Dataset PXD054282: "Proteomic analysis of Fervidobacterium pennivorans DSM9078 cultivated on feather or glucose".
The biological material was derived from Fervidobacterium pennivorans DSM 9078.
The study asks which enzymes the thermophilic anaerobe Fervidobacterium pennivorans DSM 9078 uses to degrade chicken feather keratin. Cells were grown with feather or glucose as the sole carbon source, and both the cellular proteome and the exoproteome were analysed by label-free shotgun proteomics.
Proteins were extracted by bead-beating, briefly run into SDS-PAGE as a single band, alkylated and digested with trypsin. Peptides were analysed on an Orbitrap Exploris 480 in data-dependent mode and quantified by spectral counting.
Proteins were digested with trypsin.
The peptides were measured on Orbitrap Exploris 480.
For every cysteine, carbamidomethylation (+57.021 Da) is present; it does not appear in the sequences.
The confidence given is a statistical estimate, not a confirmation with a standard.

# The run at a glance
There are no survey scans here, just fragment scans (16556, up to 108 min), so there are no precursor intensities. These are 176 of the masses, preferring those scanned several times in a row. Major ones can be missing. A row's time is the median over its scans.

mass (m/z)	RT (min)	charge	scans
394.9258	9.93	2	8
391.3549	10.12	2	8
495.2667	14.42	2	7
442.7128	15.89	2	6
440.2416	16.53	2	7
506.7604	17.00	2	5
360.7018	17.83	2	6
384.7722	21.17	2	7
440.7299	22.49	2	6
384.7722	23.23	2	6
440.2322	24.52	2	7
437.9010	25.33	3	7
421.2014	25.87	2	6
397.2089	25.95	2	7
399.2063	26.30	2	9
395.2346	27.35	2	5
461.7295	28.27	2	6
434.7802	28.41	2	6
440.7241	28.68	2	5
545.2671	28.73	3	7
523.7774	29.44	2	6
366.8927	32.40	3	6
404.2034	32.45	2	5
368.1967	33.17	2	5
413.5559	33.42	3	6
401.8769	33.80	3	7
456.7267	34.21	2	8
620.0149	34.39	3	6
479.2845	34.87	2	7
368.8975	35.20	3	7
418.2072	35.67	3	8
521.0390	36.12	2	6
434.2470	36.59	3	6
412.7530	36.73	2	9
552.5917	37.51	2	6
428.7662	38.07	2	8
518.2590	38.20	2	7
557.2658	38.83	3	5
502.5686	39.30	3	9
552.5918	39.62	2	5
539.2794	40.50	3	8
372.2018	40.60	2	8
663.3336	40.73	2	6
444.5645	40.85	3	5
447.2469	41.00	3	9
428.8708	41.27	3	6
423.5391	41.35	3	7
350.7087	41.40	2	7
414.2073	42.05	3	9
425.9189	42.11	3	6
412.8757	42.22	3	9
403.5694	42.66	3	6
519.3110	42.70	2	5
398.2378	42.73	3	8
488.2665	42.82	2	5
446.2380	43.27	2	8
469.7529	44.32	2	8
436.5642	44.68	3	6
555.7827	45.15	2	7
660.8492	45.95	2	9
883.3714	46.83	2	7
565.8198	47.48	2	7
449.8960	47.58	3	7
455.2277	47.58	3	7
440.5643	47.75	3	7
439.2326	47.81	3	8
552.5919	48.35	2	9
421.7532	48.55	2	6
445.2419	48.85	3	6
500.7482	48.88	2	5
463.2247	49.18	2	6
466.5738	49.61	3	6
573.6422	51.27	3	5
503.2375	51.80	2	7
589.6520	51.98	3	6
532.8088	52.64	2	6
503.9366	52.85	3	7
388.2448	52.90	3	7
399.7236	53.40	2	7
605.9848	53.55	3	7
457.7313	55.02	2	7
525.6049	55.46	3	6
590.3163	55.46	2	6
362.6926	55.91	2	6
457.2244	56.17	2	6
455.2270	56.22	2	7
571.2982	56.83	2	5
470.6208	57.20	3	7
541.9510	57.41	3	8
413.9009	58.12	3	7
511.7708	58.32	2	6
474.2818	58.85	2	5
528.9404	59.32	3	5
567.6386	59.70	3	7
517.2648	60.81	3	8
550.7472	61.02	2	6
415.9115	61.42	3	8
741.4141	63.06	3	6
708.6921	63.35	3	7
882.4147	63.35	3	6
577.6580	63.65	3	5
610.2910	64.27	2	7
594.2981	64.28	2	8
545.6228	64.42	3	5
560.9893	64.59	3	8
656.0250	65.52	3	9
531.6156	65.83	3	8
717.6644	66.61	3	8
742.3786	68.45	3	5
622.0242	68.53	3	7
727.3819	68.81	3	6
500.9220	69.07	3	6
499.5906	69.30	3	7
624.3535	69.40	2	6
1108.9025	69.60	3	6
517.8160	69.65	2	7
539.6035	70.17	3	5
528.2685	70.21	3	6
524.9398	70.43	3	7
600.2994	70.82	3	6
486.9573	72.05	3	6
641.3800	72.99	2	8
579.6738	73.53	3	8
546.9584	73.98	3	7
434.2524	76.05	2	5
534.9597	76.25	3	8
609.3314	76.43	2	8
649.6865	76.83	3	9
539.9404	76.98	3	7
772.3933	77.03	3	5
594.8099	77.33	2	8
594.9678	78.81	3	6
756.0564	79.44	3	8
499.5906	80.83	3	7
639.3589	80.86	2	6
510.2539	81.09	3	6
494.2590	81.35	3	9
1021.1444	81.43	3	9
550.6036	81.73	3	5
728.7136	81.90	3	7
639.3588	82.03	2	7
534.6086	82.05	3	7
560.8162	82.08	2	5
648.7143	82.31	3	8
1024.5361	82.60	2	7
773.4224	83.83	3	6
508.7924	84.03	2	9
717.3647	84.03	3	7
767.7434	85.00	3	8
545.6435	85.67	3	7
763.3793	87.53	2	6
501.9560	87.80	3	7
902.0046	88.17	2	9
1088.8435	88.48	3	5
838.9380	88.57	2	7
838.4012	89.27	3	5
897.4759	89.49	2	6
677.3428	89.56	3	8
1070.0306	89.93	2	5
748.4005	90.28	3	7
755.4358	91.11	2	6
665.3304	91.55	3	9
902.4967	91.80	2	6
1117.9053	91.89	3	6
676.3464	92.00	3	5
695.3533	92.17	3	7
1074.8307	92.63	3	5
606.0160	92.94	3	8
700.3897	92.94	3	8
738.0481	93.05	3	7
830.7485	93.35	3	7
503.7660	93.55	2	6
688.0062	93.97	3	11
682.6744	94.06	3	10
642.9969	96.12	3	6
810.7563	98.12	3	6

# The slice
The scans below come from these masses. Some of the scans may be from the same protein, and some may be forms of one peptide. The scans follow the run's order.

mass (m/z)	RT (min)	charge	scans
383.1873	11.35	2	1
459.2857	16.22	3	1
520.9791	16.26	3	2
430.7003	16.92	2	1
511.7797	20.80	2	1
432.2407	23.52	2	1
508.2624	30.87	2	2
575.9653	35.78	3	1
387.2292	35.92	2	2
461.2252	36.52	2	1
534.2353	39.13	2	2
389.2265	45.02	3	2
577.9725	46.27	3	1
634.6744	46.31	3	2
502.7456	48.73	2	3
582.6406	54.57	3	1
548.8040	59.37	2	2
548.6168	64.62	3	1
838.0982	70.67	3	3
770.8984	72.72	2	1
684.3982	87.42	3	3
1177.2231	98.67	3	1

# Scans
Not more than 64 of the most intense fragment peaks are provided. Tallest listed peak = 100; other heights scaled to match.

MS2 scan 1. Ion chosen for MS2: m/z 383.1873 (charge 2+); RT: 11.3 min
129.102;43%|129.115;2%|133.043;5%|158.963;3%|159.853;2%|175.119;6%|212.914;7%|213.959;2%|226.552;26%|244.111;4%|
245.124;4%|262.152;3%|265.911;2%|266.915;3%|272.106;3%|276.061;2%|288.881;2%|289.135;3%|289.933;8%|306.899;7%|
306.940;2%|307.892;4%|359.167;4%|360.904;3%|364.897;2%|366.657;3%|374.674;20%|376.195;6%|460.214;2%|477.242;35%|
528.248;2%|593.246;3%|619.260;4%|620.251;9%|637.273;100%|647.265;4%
Best match: KCSAGSR (fairly confident, 95%)
Source protein: L-glutamate gamma-semialdehyde dehydrogenase (Ferpe_1995, H9UEV0)
Peak labels: 129.115 = Imm-R, 133.043 = Imm-C(cam), 175.119 = y1, 245.124 = y2-17, 262.152 = y2, 272.106 = b2-17, 289.135 = b2, 374.674 = prec-17^2+, 460.214 = y5-17, 477.242 = y5, 619.260 = y6-18, 620.251 = y6-17, 637.273 = y6

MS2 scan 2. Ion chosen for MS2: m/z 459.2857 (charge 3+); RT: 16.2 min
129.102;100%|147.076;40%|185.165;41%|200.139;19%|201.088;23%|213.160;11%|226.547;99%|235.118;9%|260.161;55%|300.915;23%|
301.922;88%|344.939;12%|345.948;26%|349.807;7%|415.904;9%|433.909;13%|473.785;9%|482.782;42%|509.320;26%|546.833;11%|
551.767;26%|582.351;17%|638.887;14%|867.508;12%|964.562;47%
Best match: VLAKPGSITPHKK (confident, 99%)
Source protein: Elongation factor Tu (tuf, H9UD99)
Peak labels: 129.102 = y1-18, 185.165 = a2, 213.160 = b2, 473.785 = b10-18^2+, 482.782 = y9^2+, 509.320 = y4, 546.833 = y10^2+, 582.351 = y11^2+, 638.887 = y12^2+, 867.508 = y8, 964.562 = y9

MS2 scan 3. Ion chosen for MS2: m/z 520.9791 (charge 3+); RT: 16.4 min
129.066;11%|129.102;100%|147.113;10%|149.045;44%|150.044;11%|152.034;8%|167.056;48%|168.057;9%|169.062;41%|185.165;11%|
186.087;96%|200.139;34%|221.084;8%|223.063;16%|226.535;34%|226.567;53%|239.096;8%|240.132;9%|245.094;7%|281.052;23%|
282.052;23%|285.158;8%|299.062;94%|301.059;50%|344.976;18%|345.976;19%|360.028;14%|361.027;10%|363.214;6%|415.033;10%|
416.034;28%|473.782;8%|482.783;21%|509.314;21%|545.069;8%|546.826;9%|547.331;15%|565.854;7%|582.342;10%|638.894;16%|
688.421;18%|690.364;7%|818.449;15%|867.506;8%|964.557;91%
Compared with scan 2, this peptide measures about 185.08 Da heavier. Recurring here: scan 2's y4, y8, y9, y9^2+, y10^2+, y11^2+ and y12^2+.
Best match: GQVLAKPGSITPHKK (confident, 99%)
Source protein: Elongation factor Tu (tuf, H9UD99)
Peak labels: 129.102 = y1-18, 147.113 = y1, 169.062 = b2-17, 186.087 = b2, 285.158 = b3, 363.214 = int. PHK, 473.782 = y9-18^2+, 482.783 = y9^2+, 509.314 = y4, 546.826 = y10^2+, 582.342 = y11^2+, 638.894 = y12^2+, 688.421 = y13^2+, 867.506 = y8, 964.557 = y9

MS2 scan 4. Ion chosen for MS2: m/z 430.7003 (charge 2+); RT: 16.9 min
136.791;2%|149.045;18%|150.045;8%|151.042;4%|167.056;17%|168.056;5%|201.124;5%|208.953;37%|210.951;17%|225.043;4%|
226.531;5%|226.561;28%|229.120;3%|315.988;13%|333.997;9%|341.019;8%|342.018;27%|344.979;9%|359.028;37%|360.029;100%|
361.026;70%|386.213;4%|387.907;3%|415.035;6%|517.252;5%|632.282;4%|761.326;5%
Best match: VEDMPNR (fairly confident, 90%)
Source protein: EF-hand domain-containing protein (Ferpe_1780, H9UE90)
Peak labels: 201.124 = a2, 229.120 = b2, 386.213 = y3, 517.252 = y4, 632.282 = y5, 761.326 = y6

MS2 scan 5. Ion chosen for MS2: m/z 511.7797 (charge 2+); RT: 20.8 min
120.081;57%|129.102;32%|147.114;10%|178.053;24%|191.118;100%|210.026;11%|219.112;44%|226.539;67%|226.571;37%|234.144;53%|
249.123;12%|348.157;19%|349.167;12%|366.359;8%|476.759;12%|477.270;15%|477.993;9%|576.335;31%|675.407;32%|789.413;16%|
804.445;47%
Best match: AFEVVKDSK (confident, 99%)
Source protein: EF-hand domain-containing protein (Ferpe_1780, H9UE90)
Peak labels: 120.081 = Imm-F, 129.102 = y1-18, 147.114 = y1, 191.118 = a2, 219.112 = b2, 234.144 = y2, 348.157 = b3, 349.167 = y3, 477.270 = y4, 576.335 = y5, 675.407 = y6, 789.413 = b7, 804.445 = y7

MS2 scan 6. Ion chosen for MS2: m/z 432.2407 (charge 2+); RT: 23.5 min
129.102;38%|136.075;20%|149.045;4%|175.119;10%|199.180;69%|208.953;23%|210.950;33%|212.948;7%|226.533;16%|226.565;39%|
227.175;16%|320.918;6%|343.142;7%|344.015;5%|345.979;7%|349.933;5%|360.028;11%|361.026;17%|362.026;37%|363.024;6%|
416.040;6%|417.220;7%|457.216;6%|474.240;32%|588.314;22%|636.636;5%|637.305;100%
Best match: LIYGGNAR (confident, 98%)
Source protein: L-glutamate gamma-semialdehyde dehydrogenase (Ferpe_1995, H9UEV0)
Peak labels: 136.075 = Imm-Y, 175.119 = y1, 199.180 = a2, 227.175 = b2, 417.220 = y4, 457.216 = y5-17, 474.240 = y5, 637.305 = y6

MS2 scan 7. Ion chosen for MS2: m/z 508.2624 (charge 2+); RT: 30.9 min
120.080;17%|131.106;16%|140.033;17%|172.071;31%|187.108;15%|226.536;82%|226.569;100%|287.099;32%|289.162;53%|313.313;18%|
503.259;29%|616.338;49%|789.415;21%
Best match: NGDILVDNR (confident, 99%)
Source protein: EF-hand domain-containing protein (Ferpe_1780, H9UE90)
Peak labels: 172.071 = b2, 287.099 = b3, 289.162 = y2, 503.259 = y4, 616.338 = y5

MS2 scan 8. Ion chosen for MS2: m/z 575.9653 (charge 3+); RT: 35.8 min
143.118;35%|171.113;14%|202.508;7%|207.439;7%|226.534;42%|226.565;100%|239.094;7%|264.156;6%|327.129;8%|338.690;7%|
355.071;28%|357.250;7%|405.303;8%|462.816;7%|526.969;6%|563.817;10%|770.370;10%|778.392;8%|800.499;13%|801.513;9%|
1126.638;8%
Best match: AVEANDPNDPAFKPIK (fairly confident, 90%)
Source protein: Elongation factor Tu (tuf, H9UD99)
Peak labels: 143.118 = a2, 171.113 = b2, 327.129 = int. NDP, 357.250 = y3, 563.817 = y10^2+, 778.392 = y14^2+, 800.499 = y7

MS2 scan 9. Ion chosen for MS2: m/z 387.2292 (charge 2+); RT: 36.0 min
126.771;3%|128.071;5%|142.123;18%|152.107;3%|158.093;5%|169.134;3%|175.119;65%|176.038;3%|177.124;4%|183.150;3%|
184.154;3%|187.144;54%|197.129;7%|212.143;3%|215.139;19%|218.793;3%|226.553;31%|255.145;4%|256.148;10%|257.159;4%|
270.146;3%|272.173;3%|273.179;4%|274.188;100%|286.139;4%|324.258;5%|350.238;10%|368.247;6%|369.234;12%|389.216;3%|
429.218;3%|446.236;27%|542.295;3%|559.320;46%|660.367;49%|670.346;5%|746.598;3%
Best match: ITIGDVR (confident, 99%)
Source protein: L-glutamate gamma-semialdehyde dehydrogenase (Ferpe_1995, H9UEV0)
Peak labels: 158.093 = y1-17, 175.119 = y1, 187.144 = a2, 197.129 = b2-18, 215.139 = b2, 257.159 = y2-17, 274.188 = y2, 286.139 = int. IGD, 389.216 = y3, 446.236 = y4, 542.295 = y5-17, 559.320 = y5, 660.367 = y6

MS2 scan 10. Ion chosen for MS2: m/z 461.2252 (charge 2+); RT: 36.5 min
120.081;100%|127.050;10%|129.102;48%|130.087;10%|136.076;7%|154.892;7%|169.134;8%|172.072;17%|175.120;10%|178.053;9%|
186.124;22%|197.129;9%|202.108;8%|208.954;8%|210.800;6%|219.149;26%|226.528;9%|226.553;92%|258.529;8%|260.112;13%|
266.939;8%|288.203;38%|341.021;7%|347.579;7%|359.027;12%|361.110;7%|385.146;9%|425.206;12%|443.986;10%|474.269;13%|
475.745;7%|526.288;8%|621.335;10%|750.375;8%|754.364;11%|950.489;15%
Best match: GNEFADIR (confident, 99%)
Source protein: Dipeptidyl aminopeptidase/acylaminoacyl peptidase (Ferpe_1527, H9UDK2)
Peak labels: 120.081 = Imm-F, 172.072 = b2, 175.120 = y1, 288.203 = y2, 474.269 = y4, 621.335 = y5, 750.375 = y6

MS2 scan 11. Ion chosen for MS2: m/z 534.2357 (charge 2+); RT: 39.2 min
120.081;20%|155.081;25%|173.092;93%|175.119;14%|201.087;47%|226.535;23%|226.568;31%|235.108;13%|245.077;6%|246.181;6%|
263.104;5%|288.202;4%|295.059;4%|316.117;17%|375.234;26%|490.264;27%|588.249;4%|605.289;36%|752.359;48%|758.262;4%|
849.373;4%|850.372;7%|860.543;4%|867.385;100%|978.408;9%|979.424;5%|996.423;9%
Best match: AEDFDDSLR (confident, 99%)
Source protein: L-glutamate gamma-semialdehyde dehydrogenase (Ferpe_1995, H9UEV0)
Peak labels: 120.081 = Imm-F, 173.092 = a2, 175.119 = y1, 201.087 = b2, 235.108 = int. DF-28, 245.077 = int. ED, 263.104 = int. DF, 288.202 = y2, 316.117 = b3, 375.234 = y3, 490.264 = y4, 605.289 = y5, 752.359 = y6, 849.373 = y7-18, 867.385 = y7, 978.408 = y8-18, 996.423 = y8

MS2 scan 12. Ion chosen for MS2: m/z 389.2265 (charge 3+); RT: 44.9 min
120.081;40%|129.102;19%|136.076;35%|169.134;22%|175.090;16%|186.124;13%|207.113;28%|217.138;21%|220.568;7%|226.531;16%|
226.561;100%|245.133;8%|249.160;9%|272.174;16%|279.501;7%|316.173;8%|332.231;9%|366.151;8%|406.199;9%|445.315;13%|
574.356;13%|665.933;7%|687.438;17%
Best match: IMAYIEIGKK (confident, 99%)
Source protein: L-glutamate gamma-semialdehyde dehydrogenase (Ferpe_1995, H9UEV0)
Peak labels: 129.102 = y1-18, 136.076 = Imm-Y, 217.138 = a2, 245.133 = b2, 316.173 = b3, 332.231 = y3, 366.151 = int. MAY, 406.199 = int. YIE, 445.315 = y4, 574.356 = y5, 687.438 = y6

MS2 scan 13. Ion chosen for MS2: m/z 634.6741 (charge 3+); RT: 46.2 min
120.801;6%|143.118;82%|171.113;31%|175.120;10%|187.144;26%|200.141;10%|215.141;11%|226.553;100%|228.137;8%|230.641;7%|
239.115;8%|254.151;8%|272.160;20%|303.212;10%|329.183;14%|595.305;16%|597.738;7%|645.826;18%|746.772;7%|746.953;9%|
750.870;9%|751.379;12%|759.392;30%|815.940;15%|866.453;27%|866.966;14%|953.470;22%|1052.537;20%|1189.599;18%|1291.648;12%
Best match: GITINITHVEYQTEKR (confident, 99%)
Source protein: Elongation factor Tu (tuf, H9UD99)
Peak labels: 143.118 = a2, 171.113 = b2, 175.120 = y1, 187.144 = int. IT-28, 200.141 = int. IN-28, 215.141 = int. IT, 228.137 = int. IN, 239.115 = int. TH, 254.151 = b3-18, 272.160 = b3, 303.212 = y2, 329.183 = int. TIN, 595.305 = y9^2+, 645.826 = y10^2+, 750.870 = y12-17^2+, 751.379 = y12-17^2+ isotope, 759.392 = y12^2+, 815.940 = y13^2+, 866.453 = y14^2+, 953.470 = y7, 1052.537 = y8, 1189.599 = y9

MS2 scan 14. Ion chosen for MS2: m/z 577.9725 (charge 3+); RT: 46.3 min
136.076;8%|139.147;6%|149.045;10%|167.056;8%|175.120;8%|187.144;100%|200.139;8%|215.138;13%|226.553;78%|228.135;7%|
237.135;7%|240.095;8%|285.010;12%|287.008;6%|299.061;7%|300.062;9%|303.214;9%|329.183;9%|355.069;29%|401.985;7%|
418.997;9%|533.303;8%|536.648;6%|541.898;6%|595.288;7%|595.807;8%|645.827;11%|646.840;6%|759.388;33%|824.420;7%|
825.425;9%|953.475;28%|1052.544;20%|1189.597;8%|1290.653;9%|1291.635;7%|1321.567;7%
Compared with scan 13, this peptide measures about 170.10 Da lighter. The peaks in common include scan 13's y1, y2, y7, y8, y9, y10^2+ and y12^2+.
Best match: TINITHVEYQTEKR (confident, 99%)
Source protein: Elongation factor Tu (tuf, H9UD99)
Peak labels: 136.076 = Imm-Y, 175.120 = y1, 187.144 = a2, 200.139 = int. IN-28, 215.138 = b2, 228.135 = int. IN, 237.135 = int. HV, 303.214 = y2, 329.183 = b3, 533.303 = y4, 645.827 = y10^2+, 759.388 = y12^2+, 824.420 = y6, 953.475 = y7, 1052.544 = y8, 1189.597 = y9, 1290.653 = y10

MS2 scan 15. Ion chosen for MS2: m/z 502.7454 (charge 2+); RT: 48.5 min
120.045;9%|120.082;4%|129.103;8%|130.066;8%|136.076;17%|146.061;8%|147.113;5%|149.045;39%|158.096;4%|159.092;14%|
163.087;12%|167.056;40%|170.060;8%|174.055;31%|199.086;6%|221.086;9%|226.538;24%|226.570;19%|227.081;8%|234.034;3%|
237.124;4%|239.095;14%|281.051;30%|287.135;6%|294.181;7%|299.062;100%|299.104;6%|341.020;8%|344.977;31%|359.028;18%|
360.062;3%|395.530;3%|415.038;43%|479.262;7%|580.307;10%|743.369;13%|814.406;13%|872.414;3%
Best match: no confident match

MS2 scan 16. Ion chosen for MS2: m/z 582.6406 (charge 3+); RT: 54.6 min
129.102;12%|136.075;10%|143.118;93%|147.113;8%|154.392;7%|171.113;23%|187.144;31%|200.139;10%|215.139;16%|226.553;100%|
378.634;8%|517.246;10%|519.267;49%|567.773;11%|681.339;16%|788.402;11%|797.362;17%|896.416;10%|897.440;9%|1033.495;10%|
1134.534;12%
Compared with scan 13, the neutral mass is about 156.10 Da lighter. The peaks in common include that scan's b2. Shifted by that mass, divided by the ion's charge: that scan's y2 to 147.113 (y1 here), y7 to 797.362 (y6 here), y9 to 1033.495 (y8 here), y9^2+ to 517.246 (y8^2+ here), y10^2+ to 567.773 (y9^2+ here).
Best match: GITINITHVEYQTEK (fairly confident, 90%)
Source protein: Elongation factor Tu (tuf, H9UD99)
Peak labels: 129.102 = y1-18, 136.075 = Imm-Y, 143.118 = a2, 147.113 = y1, 171.113 = b2, 187.144 = int. IT-28, 215.139 = int. IT, 517.246 = y8^2+, 567.773 = y9^2+, 681.339 = y11^2+, 788.402 = y13^2+, 797.362 = y6, 1033.495 = y8, 1134.534 = y9

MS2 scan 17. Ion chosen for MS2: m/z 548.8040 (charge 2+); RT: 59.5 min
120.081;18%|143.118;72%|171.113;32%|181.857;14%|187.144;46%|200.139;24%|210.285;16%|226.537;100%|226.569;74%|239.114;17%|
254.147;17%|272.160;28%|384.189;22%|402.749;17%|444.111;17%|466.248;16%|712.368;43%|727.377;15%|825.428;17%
Against scan 13, this peptide measures about 805.41 Da lighter. Recurring here: that scan's b2 and b3. Moved by the same mass: that scan's y9 to 384.189 (y3 here).
Best match: GITINITHVE (leaning, 80%)
Source protein: Elongation factor Tu (tuf, H9UD99), if the peptide is right
Peak labels: 143.118 = a2, 171.113 = b2, 254.147 = b3-18, 272.160 = b3, 384.189 = y3, 712.368 = y6

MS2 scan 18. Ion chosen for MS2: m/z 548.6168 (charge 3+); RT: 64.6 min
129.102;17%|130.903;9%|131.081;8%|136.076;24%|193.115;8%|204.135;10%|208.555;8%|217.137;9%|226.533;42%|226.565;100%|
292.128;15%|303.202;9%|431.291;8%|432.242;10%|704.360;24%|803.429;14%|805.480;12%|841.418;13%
Best match: KLEFDAVM(ox)VYEVGK (fairly confident, 90%)
Source protein: L-glutamate gamma-semialdehyde dehydrogenase (Ferpe_1995, H9UEV0)
Peak labels: 129.102 = y1-18, 136.076 = Imm-Y, 204.135 = y2, 303.202 = y3, 432.242 = y4, 704.360 = b6, 803.429 = b7, 841.418 = y7

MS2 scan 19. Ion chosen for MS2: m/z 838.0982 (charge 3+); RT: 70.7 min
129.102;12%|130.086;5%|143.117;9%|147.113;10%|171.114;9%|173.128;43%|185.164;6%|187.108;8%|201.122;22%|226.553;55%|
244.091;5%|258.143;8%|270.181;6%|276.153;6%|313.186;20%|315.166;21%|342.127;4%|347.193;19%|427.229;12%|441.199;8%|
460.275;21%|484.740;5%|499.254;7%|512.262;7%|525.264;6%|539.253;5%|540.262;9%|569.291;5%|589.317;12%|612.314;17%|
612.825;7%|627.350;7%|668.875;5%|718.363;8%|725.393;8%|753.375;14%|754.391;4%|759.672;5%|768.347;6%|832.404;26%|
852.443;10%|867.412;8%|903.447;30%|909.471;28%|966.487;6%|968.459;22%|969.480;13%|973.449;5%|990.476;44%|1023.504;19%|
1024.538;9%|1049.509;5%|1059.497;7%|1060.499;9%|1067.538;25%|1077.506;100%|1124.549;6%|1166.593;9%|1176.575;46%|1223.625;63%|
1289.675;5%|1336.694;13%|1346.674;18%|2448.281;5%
Best match: SINPSKPDEVVGIVSSANEELAEK (confident, 99%)
Source protein: L-glutamate gamma-semialdehyde dehydrogenase (Ferpe_1995, H9UEV0)
Peak labels: 129.102 = y1-18, 130.086 = y1-17, 143.117 = int. GI-28, 147.113 = y1, 171.114 = int. GI, 173.128 = a2, 187.108 = int. VS, 201.122 = b2, 244.091 = int. NE, 258.143 = y2-18, 270.181 = int. VGI, 276.153 = y2, 313.186 = int. PSK, 315.166 = b3, 342.127 = int. PDE, 347.193 = y3, 427.229 = int. NPSK, 441.199 = int. PDEV, 460.275 = y4, 484.740 = b9^2+, 499.254 = b5, 525.264 = b10-18^2+, 539.253 = y10^2+, 589.317 = y5, 612.314 = b12^2+, 627.350 = b6, 718.363 = y6, 832.404 = y7, 903.447 = y8, 968.459 = b9, 973.449 = y9-17, 990.476 = y9, 1049.509 = b10-18, 1059.497 = y10-18, 1060.499 = y10-17, 1067.538 = b10, 1077.506 = y10, 1166.593 = b11, 1176.575 = y11, 1223.625 = b12, 1289.675 = y12, 1336.694 = b13, 1346.674 = y13

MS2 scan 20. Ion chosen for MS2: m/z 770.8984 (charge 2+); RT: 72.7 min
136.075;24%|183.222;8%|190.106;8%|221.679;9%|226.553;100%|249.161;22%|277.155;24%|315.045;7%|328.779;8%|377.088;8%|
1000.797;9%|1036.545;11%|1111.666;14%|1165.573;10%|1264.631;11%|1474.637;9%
Best match: YLVENYQELIEK (fairly confident, 90%)
Source protein: Galactose-1-phosphate uridylyltransferase (Ferpe_0462, H9UAQ8)
Peak labels: 136.075 = Imm-Y, 249.161 = a2, 277.155 = b2, 1036.545 = y8, 1165.573 = y9, 1264.631 = y10

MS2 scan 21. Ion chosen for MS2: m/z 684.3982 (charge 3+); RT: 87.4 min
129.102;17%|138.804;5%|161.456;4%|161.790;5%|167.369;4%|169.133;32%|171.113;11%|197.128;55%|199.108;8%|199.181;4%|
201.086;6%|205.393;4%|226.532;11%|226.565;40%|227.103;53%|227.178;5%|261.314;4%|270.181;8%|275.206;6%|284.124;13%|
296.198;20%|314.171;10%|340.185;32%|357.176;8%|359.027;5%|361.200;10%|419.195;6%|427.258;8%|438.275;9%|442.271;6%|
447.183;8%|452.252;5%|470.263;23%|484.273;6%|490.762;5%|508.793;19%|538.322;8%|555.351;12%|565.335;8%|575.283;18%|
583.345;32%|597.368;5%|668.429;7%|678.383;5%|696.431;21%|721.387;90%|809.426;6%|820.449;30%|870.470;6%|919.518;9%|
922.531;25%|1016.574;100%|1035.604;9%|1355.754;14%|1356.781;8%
Best match: IGVAEILPEIPVVPADYKK (confident, 99%)
Source protein: EF-hand domain-containing protein (Ferpe_1780, H9UE90)
Peak labels: 129.102 = y1-18, 169.133 = int. PV-28, 171.113 = b2, 197.128 = int. PV, 199.108 = int. PE-28, 199.181 = int. IL-28, 201.086 = int. AE, 227.103 = int. PE, 227.178 = int. IL, 270.181 = b3, 275.206 = y2, 284.124 = int. PAD, 296.198 = int. PVV, 314.171 = int. AEI, 340.185 = int. LPE, 357.176 = int. GVAE, 361.200 = y6^2+, 427.258 = int. AEIL, 438.275 = y3, 452.252 = b5-18, 470.263 = b5, 508.793 = y9^2+, 555.351 = a6, 565.335 = y10^2+, 575.283 = int. PADYK, 583.345 = b6, 668.429 = a7, 678.383 = y12^2+, 696.431 = b7, 721.387 = y6, 820.449 = y7, 919.518 = y8, 922.531 = b9, 1016.574 = y9, 1035.604 = b10, 1355.754 = y12

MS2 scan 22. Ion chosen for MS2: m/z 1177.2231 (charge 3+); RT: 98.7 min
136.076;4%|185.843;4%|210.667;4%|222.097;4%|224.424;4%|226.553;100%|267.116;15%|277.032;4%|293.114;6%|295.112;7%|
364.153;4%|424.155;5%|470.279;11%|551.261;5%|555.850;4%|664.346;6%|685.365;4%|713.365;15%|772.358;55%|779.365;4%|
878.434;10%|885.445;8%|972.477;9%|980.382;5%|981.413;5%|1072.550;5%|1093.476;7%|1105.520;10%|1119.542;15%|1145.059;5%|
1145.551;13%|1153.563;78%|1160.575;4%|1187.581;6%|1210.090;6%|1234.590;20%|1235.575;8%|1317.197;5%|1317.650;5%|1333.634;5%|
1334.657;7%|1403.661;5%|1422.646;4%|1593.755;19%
Best match: MYEATDWTIIPPFKNEPYVDFSIPENEQR (fairly confident, 90%)
Source protein: L-glutamate gamma-semialdehyde dehydrogenase (Ferpe_1995, H9UEV0)
Peak labels: 136.076 = Imm-Y, 267.116 = a2, 293.114 = int. YE, 295.112 = b2, 364.153 = int. YEA, 424.155 = b3, 470.279 = int. PPFK, 713.365 = int. PPFKNE, 772.358 = y6, 885.445 = y7, 972.477 = y8, 980.382 = b8-18, 1093.476 = b9-18, 1119.542 = y9, 1145.059 = y19-17^2+, 1145.551 = y19-17^2+ isotope, 1153.563 = y19^2+, 1210.090 = y20^2+, 1333.634 = y11, 1593.755 = y13

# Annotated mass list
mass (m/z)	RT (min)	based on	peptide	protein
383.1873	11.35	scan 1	KCSAGSR	L-glutamate gamma-semialdehyde dehydrogenase (H9UEV0)
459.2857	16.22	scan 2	VLAKPGSITPHKK	tuf
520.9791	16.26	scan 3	GQVLAKPGSITPHKK	tuf
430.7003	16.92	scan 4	VEDMPNR	EF-hand domain-containing protein (H9UE90)
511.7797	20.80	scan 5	AFEVVKDSK	EF-hand domain-containing protein (H9UE90)
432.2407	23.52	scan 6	LIYGGNAR	L-glutamate gamma-semialdehyde dehydrogenase (H9UEV0)
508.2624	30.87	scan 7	NGDILVDNR	EF-hand domain-containing protein (H9UE90)
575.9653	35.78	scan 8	AVEANDPNDPAFKPIK	tuf
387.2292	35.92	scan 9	ITIGDVR	L-glutamate gamma-semialdehyde dehydrogenase (H9UEV0)
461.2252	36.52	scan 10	GNEFADIR	Dipeptidyl aminopeptidase/acylaminoacyl peptidase (H9UDK2)
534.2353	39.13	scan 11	AEDFDDSLR	L-glutamate gamma-semialdehyde dehydrogenase (H9UEV0)
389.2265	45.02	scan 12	IMAYIEIGKK	L-glutamate gamma-semialdehyde dehydrogenase (H9UEV0)
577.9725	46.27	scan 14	TINITHVEYQTEKR	tuf
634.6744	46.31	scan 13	GITINITHVEYQTEKR	tuf
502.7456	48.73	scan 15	unknown	-
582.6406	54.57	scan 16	GITINITHVEYQTEK	tuf
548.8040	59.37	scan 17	GITINITHVE (uncertain)	tuf, if the peptide is right
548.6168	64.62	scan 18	KLEFDAVM(ox)VYEVGK	L-glutamate gamma-semialdehyde dehydrogenase (H9UEV0)
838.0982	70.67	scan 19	SINPSKPDEVVGIVSSANEELAEK	L-glutamate gamma-semialdehyde dehydrogenase (H9UEV0)
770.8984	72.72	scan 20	YLVENYQELIEK	Galactose-1-phosphate uridylyltransferase (H9UAQ8)
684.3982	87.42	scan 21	IGVAEILPEIPVVPADYKK	EF-hand domain-containing protein (H9UE90)
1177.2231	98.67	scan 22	MYEATDWTIIPPFKNEPYVDFSIPENEQR	L-glutamate gamma-semialdehyde dehydrogenase (H9UEV0)

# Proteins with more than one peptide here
- Scans 1, 6, 9, 11, 12, 18, 19 and 22: 8 peptides of L-glutamate gamma-semialdehyde dehydrogenase (Ferpe_1995, H9UEV0). These scans cover residues 1-29, 62-85, 120-133, 327-333, 355-361, 379-388, 392-399 and 436-444 of its 524 residues.
- Scans 2, 3, 8, 13, 14 and 16: 6 peptides of Elongation factor Tu (tuf, H9UD99). These scans cover residues 60-75, 178-193 and 294-308 of its 399 residues. Scan 17 may belong here too.
- Scans 4, 5, 7 and 21: 4 peptides of EF-hand domain-containing protein (Ferpe_1780, H9UE90). These scans cover residues 109-117, 224-232, 333-351 and 391-397 of its 439 residues.